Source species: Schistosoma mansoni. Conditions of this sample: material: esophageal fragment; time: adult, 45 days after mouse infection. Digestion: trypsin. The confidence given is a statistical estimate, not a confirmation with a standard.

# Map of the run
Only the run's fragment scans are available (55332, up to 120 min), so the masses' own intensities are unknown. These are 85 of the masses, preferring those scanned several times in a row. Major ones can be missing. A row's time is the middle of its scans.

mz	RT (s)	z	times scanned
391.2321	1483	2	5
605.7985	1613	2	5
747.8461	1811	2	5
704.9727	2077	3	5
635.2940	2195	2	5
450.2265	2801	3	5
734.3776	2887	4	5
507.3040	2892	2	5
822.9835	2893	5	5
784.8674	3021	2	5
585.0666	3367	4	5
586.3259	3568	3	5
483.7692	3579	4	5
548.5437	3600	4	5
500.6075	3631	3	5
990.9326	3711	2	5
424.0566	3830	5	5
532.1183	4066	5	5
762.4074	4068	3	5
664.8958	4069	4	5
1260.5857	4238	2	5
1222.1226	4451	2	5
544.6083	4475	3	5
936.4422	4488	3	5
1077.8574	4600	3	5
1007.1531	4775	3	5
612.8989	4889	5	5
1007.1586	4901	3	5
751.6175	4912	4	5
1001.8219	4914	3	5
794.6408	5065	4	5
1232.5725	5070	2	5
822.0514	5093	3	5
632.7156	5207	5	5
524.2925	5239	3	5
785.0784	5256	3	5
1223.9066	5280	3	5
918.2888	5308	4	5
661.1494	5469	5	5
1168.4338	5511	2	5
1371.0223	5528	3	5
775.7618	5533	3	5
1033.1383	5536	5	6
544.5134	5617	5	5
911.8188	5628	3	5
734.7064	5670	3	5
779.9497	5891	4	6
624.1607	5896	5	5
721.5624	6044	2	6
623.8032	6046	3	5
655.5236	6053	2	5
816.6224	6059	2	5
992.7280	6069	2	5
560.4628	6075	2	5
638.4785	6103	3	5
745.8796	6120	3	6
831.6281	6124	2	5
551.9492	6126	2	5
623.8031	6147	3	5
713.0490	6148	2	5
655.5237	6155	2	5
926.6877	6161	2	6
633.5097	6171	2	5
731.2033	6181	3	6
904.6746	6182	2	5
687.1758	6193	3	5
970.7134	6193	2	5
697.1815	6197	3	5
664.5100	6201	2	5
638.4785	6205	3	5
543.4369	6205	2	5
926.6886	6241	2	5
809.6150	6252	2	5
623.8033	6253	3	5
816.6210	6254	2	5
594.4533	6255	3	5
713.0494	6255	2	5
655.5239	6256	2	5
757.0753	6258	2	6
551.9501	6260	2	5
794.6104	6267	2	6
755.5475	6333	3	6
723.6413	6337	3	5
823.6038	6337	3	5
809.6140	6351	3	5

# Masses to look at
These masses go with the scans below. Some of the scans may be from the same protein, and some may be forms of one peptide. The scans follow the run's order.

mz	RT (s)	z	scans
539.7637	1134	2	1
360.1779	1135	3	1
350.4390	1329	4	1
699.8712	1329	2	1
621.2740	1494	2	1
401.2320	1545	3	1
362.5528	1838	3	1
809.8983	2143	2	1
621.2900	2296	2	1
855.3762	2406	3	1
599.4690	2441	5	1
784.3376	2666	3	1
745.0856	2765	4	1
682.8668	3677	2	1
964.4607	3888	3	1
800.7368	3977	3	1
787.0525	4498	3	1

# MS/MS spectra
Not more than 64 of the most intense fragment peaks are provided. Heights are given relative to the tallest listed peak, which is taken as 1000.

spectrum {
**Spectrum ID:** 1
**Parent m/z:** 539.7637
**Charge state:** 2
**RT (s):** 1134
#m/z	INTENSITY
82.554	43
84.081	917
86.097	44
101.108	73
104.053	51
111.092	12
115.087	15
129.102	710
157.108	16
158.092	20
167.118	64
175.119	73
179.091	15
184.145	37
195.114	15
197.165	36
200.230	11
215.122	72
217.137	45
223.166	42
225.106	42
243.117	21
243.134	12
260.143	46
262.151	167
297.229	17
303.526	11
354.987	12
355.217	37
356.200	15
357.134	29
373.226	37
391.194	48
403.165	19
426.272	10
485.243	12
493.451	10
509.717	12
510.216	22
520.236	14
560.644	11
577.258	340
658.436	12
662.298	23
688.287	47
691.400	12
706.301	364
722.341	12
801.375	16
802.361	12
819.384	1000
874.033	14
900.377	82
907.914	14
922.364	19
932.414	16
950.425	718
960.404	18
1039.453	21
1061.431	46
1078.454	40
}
Marked peaks:
ion	m/z
imm K-NH3	84.081
imm L/I	86.097
a(1)	101.108
imm M	104.053
y(1)-H2O	157.108
y(1)-NH3	158.092
y(1)	175.119
b(2)-NH3	243.117
internal-LE	243.134
b(2)	260.143
y(2)	262.151
b(3)-H2O	355.217
b(3)-NH3	356.200
b(3)	373.226
y(3)	391.194
b(4)-NH3	485.243
y(4)	520.236
y(5)	577.258
y(6)-H2O	688.287
y(6)	706.301
y(7)-H2O	801.375
y(7)-NH3	802.361
y(7)	819.384
y(8)-H2O	932.414
y(8)	950.425
Possible identities:
* KMLEGEESR (prob. 0.99)

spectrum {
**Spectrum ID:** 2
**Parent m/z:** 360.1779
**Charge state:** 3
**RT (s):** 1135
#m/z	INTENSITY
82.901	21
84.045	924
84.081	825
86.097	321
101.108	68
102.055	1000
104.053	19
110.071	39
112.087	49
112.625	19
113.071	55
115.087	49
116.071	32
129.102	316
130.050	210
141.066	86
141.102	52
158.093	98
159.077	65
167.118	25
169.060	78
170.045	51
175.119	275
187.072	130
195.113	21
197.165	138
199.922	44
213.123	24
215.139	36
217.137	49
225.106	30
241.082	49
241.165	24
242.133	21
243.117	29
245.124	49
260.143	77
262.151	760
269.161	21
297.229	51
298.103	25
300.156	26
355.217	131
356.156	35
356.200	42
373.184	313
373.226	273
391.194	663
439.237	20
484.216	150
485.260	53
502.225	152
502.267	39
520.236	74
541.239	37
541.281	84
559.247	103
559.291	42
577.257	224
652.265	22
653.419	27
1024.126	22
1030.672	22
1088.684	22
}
The same neutral mass as scan 1, in a different charge state and at about the same time. Shared peaks include scan 1's b(2), b(3), y(1), y(2), y(3), y(4) and y(5).
Marked peaks:
ion	m/z
imm E-H2O	84.045
imm K-NH3	84.081
imm L/I	86.097
a(1)	101.108
imm E	102.055
imm M	104.053
imm R-NH3	112.087
y(1)-NH3	158.093
internal-EG-CO	159.077
internal-EG-H2O	169.060
y(1)	175.119
internal-EG	187.072
b(2)-H2O	242.133
b(2)-NH3	243.117
y(2)-NH3	245.124
b(2)	260.143
y(2)	262.151
internal-LEG	300.156
b(3)-H2O	355.217
b(3)-NH3	356.200
y(3)-H2O	373.184
b(3)	373.226
y(3)	391.194
y(4)-H2O	502.225
b(4)	502.267
y(4)	520.236
b(5)-H2O	541.281
y(5)-H2O	559.247
b(5)	559.291
y(5)	577.257
Possible identities:
* KMLEGEESR (prob. 0.99)

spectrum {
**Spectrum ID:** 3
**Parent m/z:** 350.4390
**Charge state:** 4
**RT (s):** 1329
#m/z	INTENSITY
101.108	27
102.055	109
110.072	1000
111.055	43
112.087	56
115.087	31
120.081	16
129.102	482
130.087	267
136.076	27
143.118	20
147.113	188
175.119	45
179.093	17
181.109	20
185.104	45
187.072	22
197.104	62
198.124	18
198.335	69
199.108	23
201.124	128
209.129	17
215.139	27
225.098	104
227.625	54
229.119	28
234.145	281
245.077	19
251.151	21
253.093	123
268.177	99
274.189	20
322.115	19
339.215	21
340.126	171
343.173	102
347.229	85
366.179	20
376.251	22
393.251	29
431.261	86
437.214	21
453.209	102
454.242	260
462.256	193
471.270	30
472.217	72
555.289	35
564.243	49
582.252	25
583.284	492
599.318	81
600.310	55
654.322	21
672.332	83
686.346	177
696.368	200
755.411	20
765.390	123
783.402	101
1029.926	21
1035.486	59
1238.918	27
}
Marked peaks:
ion	m/z
a(1)	101.108
imm E	102.055
imm H	110.072
imm R-NH3	112.087
y(1)-H2O	129.102
y(1)-NH3	130.087
y(1)	147.113
internal-AD	187.072
internal-SH-CO	197.104
internal-LS	201.124
internal-SH	225.098
b(4)-NH3++	227.625
internal-DL	229.119
y(2)	234.145
internal-DE	245.077
internal-HD	253.093
b(2)-NH3	268.177
internal-SHD-H2O	322.115
b(3)-NH3	339.215
internal-SHD	340.126
internal-RAD	343.173
y(3)	347.229
internal-HDL	366.179
internal-LSHD	453.209
b(4)-NH3	454.242
y(4)	462.256
b(4)	471.270
internal-RADE	472.217
b(5)-NH3	583.284
y(5)	599.318
b(5)	600.310
y(6)	686.346
b(6)-NH3	696.368
b(7)-NH3	783.402
b(9)-NH3	1035.486
Possible identities:
* KRADELSHDLSK (prob. 0.99)

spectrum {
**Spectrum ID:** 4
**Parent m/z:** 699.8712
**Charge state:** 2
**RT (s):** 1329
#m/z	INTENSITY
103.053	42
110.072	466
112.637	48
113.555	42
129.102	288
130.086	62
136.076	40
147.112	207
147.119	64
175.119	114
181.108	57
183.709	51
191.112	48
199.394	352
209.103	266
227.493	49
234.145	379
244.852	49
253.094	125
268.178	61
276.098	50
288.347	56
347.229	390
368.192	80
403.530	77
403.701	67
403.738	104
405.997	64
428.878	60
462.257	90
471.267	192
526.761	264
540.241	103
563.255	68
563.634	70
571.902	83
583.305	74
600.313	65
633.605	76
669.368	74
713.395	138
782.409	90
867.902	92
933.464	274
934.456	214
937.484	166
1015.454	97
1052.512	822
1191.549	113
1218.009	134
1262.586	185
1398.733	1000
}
Same neutral mass as scan 3, at another charge and at about the same time. The peaks in common include scan 3's b(4), b(5), y(1), y(2), y(3) and y(4).
Marked peaks:
ion	m/z
imm H	110.072
y(1)-H2O	129.102
y(1)-NH3	130.086
y(1)	147.112
y(2)	234.145
internal-HD	253.094
b(2)-NH3	268.178
y(3)	347.229
y(4)	462.257
b(4)	471.267
b(9)++	526.761
b(10)++	583.305
b(5)	600.313
b(6)	713.395
b(7)-H2O	782.409
b(8)	937.484
b(9)	1052.512
p	1398.733
Possible identities:
* KRADELSHDLSK (prob. 0.99)

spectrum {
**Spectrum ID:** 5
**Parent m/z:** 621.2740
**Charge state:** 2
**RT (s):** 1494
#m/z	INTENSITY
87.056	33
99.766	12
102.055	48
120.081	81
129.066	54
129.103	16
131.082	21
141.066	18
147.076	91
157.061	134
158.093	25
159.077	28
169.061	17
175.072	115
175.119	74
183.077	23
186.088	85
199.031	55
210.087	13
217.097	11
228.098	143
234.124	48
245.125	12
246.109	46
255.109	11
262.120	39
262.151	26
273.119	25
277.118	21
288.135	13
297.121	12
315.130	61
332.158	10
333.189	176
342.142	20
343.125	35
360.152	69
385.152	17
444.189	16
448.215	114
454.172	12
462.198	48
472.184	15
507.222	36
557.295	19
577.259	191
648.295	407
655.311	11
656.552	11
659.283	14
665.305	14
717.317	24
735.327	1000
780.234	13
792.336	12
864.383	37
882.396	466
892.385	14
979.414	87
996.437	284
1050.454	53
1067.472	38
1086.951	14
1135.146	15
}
Marked peaks:
ion	m/z
imm N	87.056
imm E	102.055
imm F	120.081
internal-SA-CO	131.082
internal-SA-H2O	141.066
a(2)	147.076
b(2)-H2O	157.061
y(1)-NH3	158.093
internal-SA	159.077
b(2)	175.072
y(1)	175.119
internal-AN	186.088
b(3)-H2O	228.098
internal-NF-CO	234.124
y(2)-NH3	245.125
b(3)	246.109
internal-SAN-H2O	255.109
internal-NF	262.120
y(2)	262.151
internal-SAN	273.119
a(4)	332.158
y(3)	333.189
b(4)-H2O	342.142
b(4)-NH3	343.125
b(4)	360.152
y(4)	448.215
b(5)	507.222
y(5)	577.259
y(6)	648.295
y(7)-H2O	717.317
y(7)	735.327
y(8)-H2O	864.383
y(8)	882.396
y(9)-NH3	979.414
y(9)	996.437
y(10)-NH3	1050.454
y(10)	1067.472
Possible identities:
* SSANFSAEDASR (prob. 0.99)

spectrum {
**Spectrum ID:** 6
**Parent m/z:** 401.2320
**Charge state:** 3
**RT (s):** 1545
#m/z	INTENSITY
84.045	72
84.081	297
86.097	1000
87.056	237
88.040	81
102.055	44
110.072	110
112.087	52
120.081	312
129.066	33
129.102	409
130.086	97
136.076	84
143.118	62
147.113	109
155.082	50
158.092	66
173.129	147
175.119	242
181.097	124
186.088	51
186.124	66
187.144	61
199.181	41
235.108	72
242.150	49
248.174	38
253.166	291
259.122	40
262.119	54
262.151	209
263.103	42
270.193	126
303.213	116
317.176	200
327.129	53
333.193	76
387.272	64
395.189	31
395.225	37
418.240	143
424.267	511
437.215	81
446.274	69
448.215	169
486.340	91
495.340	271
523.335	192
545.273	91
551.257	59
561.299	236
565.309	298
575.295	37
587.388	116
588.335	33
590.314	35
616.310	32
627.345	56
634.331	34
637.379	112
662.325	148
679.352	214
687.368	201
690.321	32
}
Marked peaks:
ion	m/z
imm K-NH3	84.081
imm L/I	86.097
imm N	87.056
imm D	88.040
imm R-NH3	112.087
imm F	120.081
y(1)-H2O	129.102
y(1)-NH3	130.086
y(1)	147.113
internal-PG	155.082
b(3)-H2O++	175.119
internal-FD-CO	235.108
b(2)-NH3	253.166
internal-NF	262.119
internal-FD	263.103
b(2)	270.193
y(2)	303.213
p-H2O+++	395.225
y(3)	418.240
b(4)	424.267
a(5)	495.340
b(5)	523.335
y(4)	565.309
b(6)	637.379
y(5)-NH3	662.325
y(5)	679.352
Possible identities:
* IRPGVNFDRK (prob. 0.99)

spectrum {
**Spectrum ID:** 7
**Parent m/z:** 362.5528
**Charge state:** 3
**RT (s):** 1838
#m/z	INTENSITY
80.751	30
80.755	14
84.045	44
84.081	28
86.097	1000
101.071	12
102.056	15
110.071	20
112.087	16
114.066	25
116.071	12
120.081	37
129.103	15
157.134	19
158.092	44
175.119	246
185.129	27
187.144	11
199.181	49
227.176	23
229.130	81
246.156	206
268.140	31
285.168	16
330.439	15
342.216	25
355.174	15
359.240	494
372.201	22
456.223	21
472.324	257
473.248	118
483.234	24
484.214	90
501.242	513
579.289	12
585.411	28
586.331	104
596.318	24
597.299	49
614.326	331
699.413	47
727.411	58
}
Marked peaks:
ion	m/z
imm E-H2O	84.045
imm L/I	86.097
a(1)	101.071
imm E	102.056
imm R-NH3	112.087
internal-IA-CO	157.134
y(1)-NH3	158.092
y(1)	175.119
internal-IA	185.129
internal-LL-CO	199.181
internal-LL	227.176
y(2)-NH3	229.130
y(2)	246.156
b(2)-NH3	268.140
b(2)	285.168
y(3)-NH3	342.216
b(3)-NH3	355.174
y(3)	359.240
b(3)	372.201
y(4)	472.324
a(4)	473.248
b(4)-H2O	483.234
b(4)-NH3	484.214
b(4)	501.242
y(5)	585.411
a(5)	586.331
b(5)-H2O	596.318
b(5)-NH3	597.299
b(5)	614.326
a(6)	699.413
b(6)	727.411
Possible identities:
* QRSELLIAR (prob. 0.99)

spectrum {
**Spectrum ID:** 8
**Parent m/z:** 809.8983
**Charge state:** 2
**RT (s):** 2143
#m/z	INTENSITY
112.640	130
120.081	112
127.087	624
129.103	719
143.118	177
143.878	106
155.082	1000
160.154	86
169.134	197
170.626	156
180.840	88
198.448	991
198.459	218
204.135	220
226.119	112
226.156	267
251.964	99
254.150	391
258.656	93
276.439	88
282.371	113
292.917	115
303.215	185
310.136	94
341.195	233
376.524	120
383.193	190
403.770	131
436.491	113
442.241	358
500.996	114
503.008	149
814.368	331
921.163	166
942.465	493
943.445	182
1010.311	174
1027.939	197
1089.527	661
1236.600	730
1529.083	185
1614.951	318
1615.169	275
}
Marked peaks:
ion	m/z
imm F	120.081
a(2)	127.087
y(1)-H2O	129.103
b(2)	155.082
y(2)	204.135
a(3)	226.156
b(3)	254.150
y(3)	341.195
b(4)	383.193
y(4)	442.241
y(7)	814.368
y(8)	942.465
y(9)	1089.527
y(10)	1236.600
Possible identities:
* GPVEFFKEQDTHGK (prob. 0.99)

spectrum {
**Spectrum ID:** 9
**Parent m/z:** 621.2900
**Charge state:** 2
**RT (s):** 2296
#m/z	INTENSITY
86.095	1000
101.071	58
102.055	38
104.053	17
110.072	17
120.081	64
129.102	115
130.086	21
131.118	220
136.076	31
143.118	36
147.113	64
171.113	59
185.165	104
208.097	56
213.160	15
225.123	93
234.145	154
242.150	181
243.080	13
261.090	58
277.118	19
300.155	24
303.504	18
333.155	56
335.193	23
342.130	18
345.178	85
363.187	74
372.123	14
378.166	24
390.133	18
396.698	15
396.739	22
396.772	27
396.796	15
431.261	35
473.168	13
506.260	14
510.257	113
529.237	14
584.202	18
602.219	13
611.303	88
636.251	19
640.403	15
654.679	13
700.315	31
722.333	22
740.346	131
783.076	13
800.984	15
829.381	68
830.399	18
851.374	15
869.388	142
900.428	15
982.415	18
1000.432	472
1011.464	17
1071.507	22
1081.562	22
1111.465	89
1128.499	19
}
Marked peaks:
ion	m/z
imm L/I	86.095
imm Q	101.071
imm E	102.055
imm M	104.053
imm F	120.081
y(1)-H2O	129.102
y(1)-NH3	130.086
y(1)	147.113
b(2)-NH3	225.123
y(2)	234.145
b(2)	242.150
internal-ME-H2O	243.080
internal-ME	261.090
internal-FE	277.118
y(3)-H2O	345.178
y(3)	363.187
internal-MEE-H2O	372.123
internal-ETF	378.166
internal-MEE	390.133
y(4)	510.257
y(5)	611.303
y(6)-H2O	722.333
y(6)	740.346
y(7)-H2O	851.374
y(7)	869.388
y(8)-H2O	982.415
y(8)	1000.432
y(9)-NH3	1111.465
y(9)	1128.499
Possible identities:
* IQMEETFESK (prob. 0.99)

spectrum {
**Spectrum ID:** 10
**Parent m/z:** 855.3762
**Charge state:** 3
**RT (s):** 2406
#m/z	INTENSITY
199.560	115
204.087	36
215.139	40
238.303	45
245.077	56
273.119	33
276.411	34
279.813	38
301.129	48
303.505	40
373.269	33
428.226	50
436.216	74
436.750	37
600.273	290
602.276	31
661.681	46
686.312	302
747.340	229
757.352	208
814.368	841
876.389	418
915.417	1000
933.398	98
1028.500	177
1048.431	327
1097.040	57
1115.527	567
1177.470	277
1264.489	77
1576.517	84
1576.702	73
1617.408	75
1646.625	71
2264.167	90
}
Marked peaks:
ion	m/z
internal-LT	215.139
internal-DE	245.077
internal-SNA	273.119
b(3)	428.226
y(4)	436.216
b(5)	600.273
y(6)	686.312
b(6)	747.340
y(7)	757.352
y(8)	814.368
b(7)	876.389
y(9)	915.417
b(8)	933.398
y(10)	1028.500
b(9)	1048.431
y(11)	1115.527
b(10)	1177.470
b(11)	1264.489
Possible identities:
* [Carbamidomethyl]-RVDGDFEGDESNASLTGASYSSSR (prob. 0.70)
* something unlisted (prob. 0.30)

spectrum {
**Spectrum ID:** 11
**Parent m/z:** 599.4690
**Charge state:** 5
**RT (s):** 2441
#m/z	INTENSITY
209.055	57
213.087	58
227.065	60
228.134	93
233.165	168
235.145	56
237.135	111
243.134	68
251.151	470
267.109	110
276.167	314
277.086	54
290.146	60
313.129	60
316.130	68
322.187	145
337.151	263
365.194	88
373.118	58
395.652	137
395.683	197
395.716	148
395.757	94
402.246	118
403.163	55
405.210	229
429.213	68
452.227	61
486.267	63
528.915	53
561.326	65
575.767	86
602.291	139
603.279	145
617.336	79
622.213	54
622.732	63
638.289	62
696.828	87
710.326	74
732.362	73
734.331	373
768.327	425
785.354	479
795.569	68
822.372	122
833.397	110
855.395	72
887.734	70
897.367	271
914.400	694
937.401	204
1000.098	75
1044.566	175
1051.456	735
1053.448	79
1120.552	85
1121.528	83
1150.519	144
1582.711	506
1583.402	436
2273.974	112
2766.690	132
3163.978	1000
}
Marked peaks:
ion	m/z
b(2)	251.151
y(2)	276.167
b(3)	365.194
internal-SWE	403.163
y(3)	405.210
internal-WEL	429.213
b(4)	452.227
y(10)++	575.767
y(12)++	696.828
b(7)	768.327
y(7)	785.354
b(8)	897.367
y(8)	914.400
y(9)	1051.456
y(10)	1150.519
Possible identities:
* IHNSSNDEM[Oxidation]NLGSWELVHEADGHETR (prob. 0.99)

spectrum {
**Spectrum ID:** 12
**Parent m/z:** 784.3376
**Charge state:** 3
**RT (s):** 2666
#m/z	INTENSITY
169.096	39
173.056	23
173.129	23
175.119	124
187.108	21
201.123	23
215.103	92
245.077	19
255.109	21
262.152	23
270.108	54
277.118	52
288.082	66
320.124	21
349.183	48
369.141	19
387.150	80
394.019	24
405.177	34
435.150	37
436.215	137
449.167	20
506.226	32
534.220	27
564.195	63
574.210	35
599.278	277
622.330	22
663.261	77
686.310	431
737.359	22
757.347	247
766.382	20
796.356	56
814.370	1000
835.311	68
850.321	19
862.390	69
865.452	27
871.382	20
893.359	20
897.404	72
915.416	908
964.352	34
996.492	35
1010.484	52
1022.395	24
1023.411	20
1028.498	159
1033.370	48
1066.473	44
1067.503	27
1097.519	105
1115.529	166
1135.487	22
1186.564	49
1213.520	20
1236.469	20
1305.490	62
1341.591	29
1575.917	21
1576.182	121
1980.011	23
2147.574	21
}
Marked peaks:
ion	m/z
internal-DG	173.056
internal-SL-CO	173.129
y(1)	175.119
a(2)	187.108
internal-SL	201.123
b(2)	215.103
internal-DE	245.077
y(2)	262.152
internal-FE	277.118
internal-DGD	288.082
internal-GDF	320.124
y(3)	349.183
b(4)-H2O	369.141
b(4)	387.150
internal-DGDF	435.150
y(4)	436.215
internal-GDFE	449.167
a(5)	506.226
b(5)	534.220
y(5)	599.278
b(6)	663.261
y(6)	686.310
y(7)	757.347
y(8)-H2O	796.356
y(8)	814.370
b(8)	835.311
y(9)-H2O	897.404
y(9)	915.416
b(9)	964.352
y(10)-H2O	1010.484
y(10)	1028.498
b(10)-H2O	1033.370
y(11)-H2O	1097.519
y(11)	1115.529
y(12)	1186.564
b(12)	1236.469
b(13)-H2O	1305.490
Possible identities:
* VDGDFEGDESNASLTGASYSSSR (prob. 0.99)

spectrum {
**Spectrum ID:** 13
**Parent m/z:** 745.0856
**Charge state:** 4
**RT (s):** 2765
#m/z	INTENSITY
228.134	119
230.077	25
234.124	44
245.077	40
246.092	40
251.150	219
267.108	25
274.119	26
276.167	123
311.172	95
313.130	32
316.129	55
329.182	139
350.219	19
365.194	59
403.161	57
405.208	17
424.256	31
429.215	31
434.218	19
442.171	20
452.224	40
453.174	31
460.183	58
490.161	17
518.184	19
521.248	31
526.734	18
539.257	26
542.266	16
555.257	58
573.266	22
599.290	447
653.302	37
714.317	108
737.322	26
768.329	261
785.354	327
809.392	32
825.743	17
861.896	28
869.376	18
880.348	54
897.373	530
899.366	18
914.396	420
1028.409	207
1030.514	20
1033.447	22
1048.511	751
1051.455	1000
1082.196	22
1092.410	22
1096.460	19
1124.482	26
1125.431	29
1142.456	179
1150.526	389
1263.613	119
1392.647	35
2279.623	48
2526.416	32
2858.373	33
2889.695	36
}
Against scan 11, this peptide measures about 16.00 Da lighter. Shared peaks include scan 11's b(7), b(8), y(2), y(3), y(7), y(8), y(9) and y(10).
Marked peaks:
ion	m/z
internal-NL	228.134
internal-ND	230.077
internal-DE	245.077
internal-MN	246.092
b(2)	251.150
internal-HE	267.108
internal-SW	274.119
y(2)	276.167
internal-WE	316.129
internal-LVH	350.219
b(3)	365.194
internal-SWE	403.161
y(3)	405.208
internal-WEL	429.215
b(4)-H2O	434.218
b(4)	452.224
internal-HEAD	453.174
internal-GSWE	460.183
internal-NDEM	490.161
b(5)-H2O	521.248
b(5)	539.257
y(4)	542.266
y(5)	599.290
b(6)	653.302
y(6)	714.317
b(7)	768.329
y(7)	785.354
y(15)++	861.896
a(8)	869.376
b(8)-NH3	880.348
b(8)	897.373
y(8)	914.396
b(9)	1028.409
y(9)-H2O	1033.447
y(9)	1051.455
b(10)-NH3	1125.431
b(10)	1142.456
y(10)	1150.526
y(11)	1263.613
y(12)	1392.647
Possible identities:
* IHNSSNDEMNLGSWELVHEADGHETR (prob. 0.99)

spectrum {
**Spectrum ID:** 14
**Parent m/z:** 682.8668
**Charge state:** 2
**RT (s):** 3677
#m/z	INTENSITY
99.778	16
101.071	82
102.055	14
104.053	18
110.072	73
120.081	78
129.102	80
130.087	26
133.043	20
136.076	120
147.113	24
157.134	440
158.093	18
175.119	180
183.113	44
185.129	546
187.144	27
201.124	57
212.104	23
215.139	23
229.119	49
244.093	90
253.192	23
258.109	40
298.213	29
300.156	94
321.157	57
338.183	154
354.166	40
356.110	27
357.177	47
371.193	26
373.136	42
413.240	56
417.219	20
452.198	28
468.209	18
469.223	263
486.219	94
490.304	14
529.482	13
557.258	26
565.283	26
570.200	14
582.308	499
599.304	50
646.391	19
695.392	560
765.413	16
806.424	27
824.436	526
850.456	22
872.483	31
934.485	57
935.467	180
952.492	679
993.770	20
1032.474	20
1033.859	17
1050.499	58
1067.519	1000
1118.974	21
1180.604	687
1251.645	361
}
Marked peaks:
ion	m/z
imm Q	101.071
imm E	102.055
imm M	104.053
imm Y	136.076
a(2)	157.134
y(1)-NH3	158.093
y(1)	175.119
b(2)	185.129
internal-LD-CO	201.124
internal-LD	229.119
internal-DQ	244.093
internal-QE	258.109
b(3)	298.213
internal-ALD	300.156
y(2)-NH3	321.157
y(2)	338.183
internal-LDQ	357.177
internal-QEI	371.193
internal-DQE	373.136
b(4)	413.240
y(3)-NH3	452.198
y(3)	469.223
internal-LDQE	486.219
y(4)-NH3	565.283
y(4)	582.308
y(5)	695.392
b(7)-H2O	765.413
y(6)-H2O	806.424
y(6)	824.436
y(7)-H2O	934.485
y(7)-NH3	935.467
y(7)	952.492
y(8)-NH3	1050.499
y(8)	1067.519
y(9)	1180.604
y(10)	1251.645
Possible identities:
* IALDQEILMYR (prob. 0.99)

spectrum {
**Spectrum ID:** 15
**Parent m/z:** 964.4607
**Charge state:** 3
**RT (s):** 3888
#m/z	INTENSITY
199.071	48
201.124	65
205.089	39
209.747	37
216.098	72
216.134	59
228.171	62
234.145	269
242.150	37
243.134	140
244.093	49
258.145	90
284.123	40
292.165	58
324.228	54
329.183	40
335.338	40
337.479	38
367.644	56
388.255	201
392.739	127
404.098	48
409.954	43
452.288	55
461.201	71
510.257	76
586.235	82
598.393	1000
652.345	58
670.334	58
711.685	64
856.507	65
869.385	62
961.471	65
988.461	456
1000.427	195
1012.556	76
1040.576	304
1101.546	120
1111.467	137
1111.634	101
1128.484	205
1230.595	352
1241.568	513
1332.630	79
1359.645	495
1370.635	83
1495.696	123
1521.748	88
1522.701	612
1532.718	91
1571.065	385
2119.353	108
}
Compared with scan 9, this peptide measures about 1649.79 Da heavier. The peaks in common include scan 9's y(2), y(4), y(7), y(8) and y(9).
Marked peaks:
ion	m/z
b(2)	201.124
internal-DQ-CO	216.098
y(2)-H2O	216.134
y(2)	234.145
internal-IQ	242.150
internal-EL	243.134
internal-DQ	244.093
internal-YK	292.165
y(4)	510.257
y(7)	869.385
b(9)	988.461
y(8)	1000.427
b(10)	1101.546
y(9)-NH3	1111.467
y(9)	1128.484
b(11)	1230.595
y(10)	1241.568
b(12)	1359.645
b(13)	1522.701
y(12)	1532.718
Possible identities:
* SIRDQTASELEEYKIQMEETFESK (prob. 0.99)

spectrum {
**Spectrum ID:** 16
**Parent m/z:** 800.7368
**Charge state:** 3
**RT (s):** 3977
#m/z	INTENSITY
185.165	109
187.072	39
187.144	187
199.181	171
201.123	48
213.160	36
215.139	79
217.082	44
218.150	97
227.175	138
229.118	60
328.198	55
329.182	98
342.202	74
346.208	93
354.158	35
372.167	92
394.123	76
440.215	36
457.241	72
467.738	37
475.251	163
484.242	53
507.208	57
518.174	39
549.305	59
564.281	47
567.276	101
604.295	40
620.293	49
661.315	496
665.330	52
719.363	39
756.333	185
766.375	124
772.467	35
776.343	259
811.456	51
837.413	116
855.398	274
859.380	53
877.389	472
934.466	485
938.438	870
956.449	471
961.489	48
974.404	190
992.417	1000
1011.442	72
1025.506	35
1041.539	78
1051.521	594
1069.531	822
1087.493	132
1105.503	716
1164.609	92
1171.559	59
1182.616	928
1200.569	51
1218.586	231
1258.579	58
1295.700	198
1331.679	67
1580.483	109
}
Marked peaks:
ion	m/z
internal-GE	187.072
internal-TI-CO	187.144
internal-IL-CO	199.181
y(2)-NH3	201.123
internal-TI	215.139
internal-DT	217.082
y(2)	218.150
internal-IL	227.175
internal-EV	229.118
y(3)-H2O	328.198
y(3)-NH3	329.182
internal-LLD	342.202
y(3)	346.208
b(3)-H2O	354.158
b(3)	372.167
y(4)-H2O	457.241
y(4)	475.251
internal-PGTEV	484.242
y(5)	604.295
y(6)	661.315
b(7)	756.333
y(7)	776.343
b(8)	855.398
y(8)-H2O	859.380
y(8)	877.389
b(9)-H2O	938.438
b(9)	956.449
y(9)-H2O	974.404
y(9)	992.417
a(10)	1041.539
b(10)-H2O	1051.521
b(10)	1069.531
y(10)-H2O	1087.493
y(10)	1105.503
b(11)-H2O	1164.609
b(11)	1182.616
y(11)-H2O	1200.569
y(11)	1218.586
b(12)	1295.700
y(12)	1331.679
Possible identities:
* SFHPGTEVTILLLDTDGEEQAK (prob. 0.99)

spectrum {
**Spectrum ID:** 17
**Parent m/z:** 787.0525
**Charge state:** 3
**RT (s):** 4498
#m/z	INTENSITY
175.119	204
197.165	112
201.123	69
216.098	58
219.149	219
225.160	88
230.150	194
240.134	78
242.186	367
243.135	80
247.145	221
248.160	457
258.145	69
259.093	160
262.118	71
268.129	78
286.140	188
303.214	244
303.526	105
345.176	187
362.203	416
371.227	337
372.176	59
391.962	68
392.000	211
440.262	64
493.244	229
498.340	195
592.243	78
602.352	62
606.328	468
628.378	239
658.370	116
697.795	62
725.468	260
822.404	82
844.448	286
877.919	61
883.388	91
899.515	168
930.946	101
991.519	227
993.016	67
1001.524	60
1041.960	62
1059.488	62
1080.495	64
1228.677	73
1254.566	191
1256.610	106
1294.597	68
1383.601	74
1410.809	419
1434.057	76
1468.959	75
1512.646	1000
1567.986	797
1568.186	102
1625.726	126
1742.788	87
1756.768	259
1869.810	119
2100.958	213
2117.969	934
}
Marked peaks:
ion	m/z
b(2)-NH3	225.160
y(2)-H2O	230.150
b(2)	242.186
y(2)	248.160
y(3)-NH3	345.176
y(3)	362.203
b(3)	371.227
internal-EEL	372.176
y(4)	493.244
y(5)	606.328
y(7)	822.404
y(17)++	1059.488
y(9)-H2O	1080.495
y(17)-NH3	2100.958
y(17)	2117.969
Possible identities:
* LKEELEESFREFTDLMNTK (prob. 0.90)

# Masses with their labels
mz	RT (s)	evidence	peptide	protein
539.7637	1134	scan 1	KMLEGEESR	LTD domain-containing protein (A0A5K4FFR4)
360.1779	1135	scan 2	KMLEGEESR	LTD domain-containing protein (A0A5K4FFR4)
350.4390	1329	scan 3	KRADELSHDLSK	LTD domain-containing protein (A0A5K4FFR4)
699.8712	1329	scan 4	KRADELSHDLSK	LTD domain-containing protein (A0A5K4FFR4)
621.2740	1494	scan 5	SSANFSAEDASR	LTD domain-containing protein (A0A5K4FFR4)
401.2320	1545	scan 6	IRPGVNFDRK	LTD domain-containing protein (A0A5K4FFR4)
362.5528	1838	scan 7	QRSELLIAR	LTD domain-containing protein (A0A5K4FFR4)
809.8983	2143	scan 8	GPVEFFKEQDTHGK	LTD domain-containing protein (A0A5K4FFR4)
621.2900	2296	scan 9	IQMEETFESK	LTD domain-containing protein (A0A5K4FFR4)
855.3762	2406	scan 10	[Carbamidomethyl]-RVDGDFEGDESNASLTGASYSSSR (uncertain)	LTD domain-containing protein (A0A5K4FFR4), if the peptide is right
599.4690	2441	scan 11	IHNSSNDEM[Oxidation]NLGSWELVHEADGHETR	LTD domain-containing protein (A0A5K4FFR4)
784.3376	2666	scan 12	VDGDFEGDESNASLTGASYSSSR	LTD domain-containing protein (A0A5K4FFR4)
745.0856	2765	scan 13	IHNSSNDEMNLGSWELVHEADGHETR	LTD domain-containing protein (A0A5K4FFR4)
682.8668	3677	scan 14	IALDQEILMYR	LTD domain-containing protein (A0A5K4FFR4)
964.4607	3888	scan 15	SIRDQTASELEEYKIQMEETFESK	LTD domain-containing protein (A0A5K4FFR4)
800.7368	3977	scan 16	SFHPGTEVTILLLDTDGEEQAK	LTD domain-containing protein (A0A5K4FFR4)
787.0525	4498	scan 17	LKEELEESFREFTDLMNTK	LTD domain-containing protein (A0A5K4FFR4)

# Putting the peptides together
- Scans 1, 2, 3, 4, 5, 6, 7, 8, 9, 11, 12, 13, 14, 15, 16 and 17: 13 peptides of LTD domain-containing protein (A0A5K4FFR4). These scans cover residues 266-289, 295-327, 367-405, 426-448, 461-474, 478-503, 542-563 and 571-580 of its 593 residues. Scan 10 may belong here too.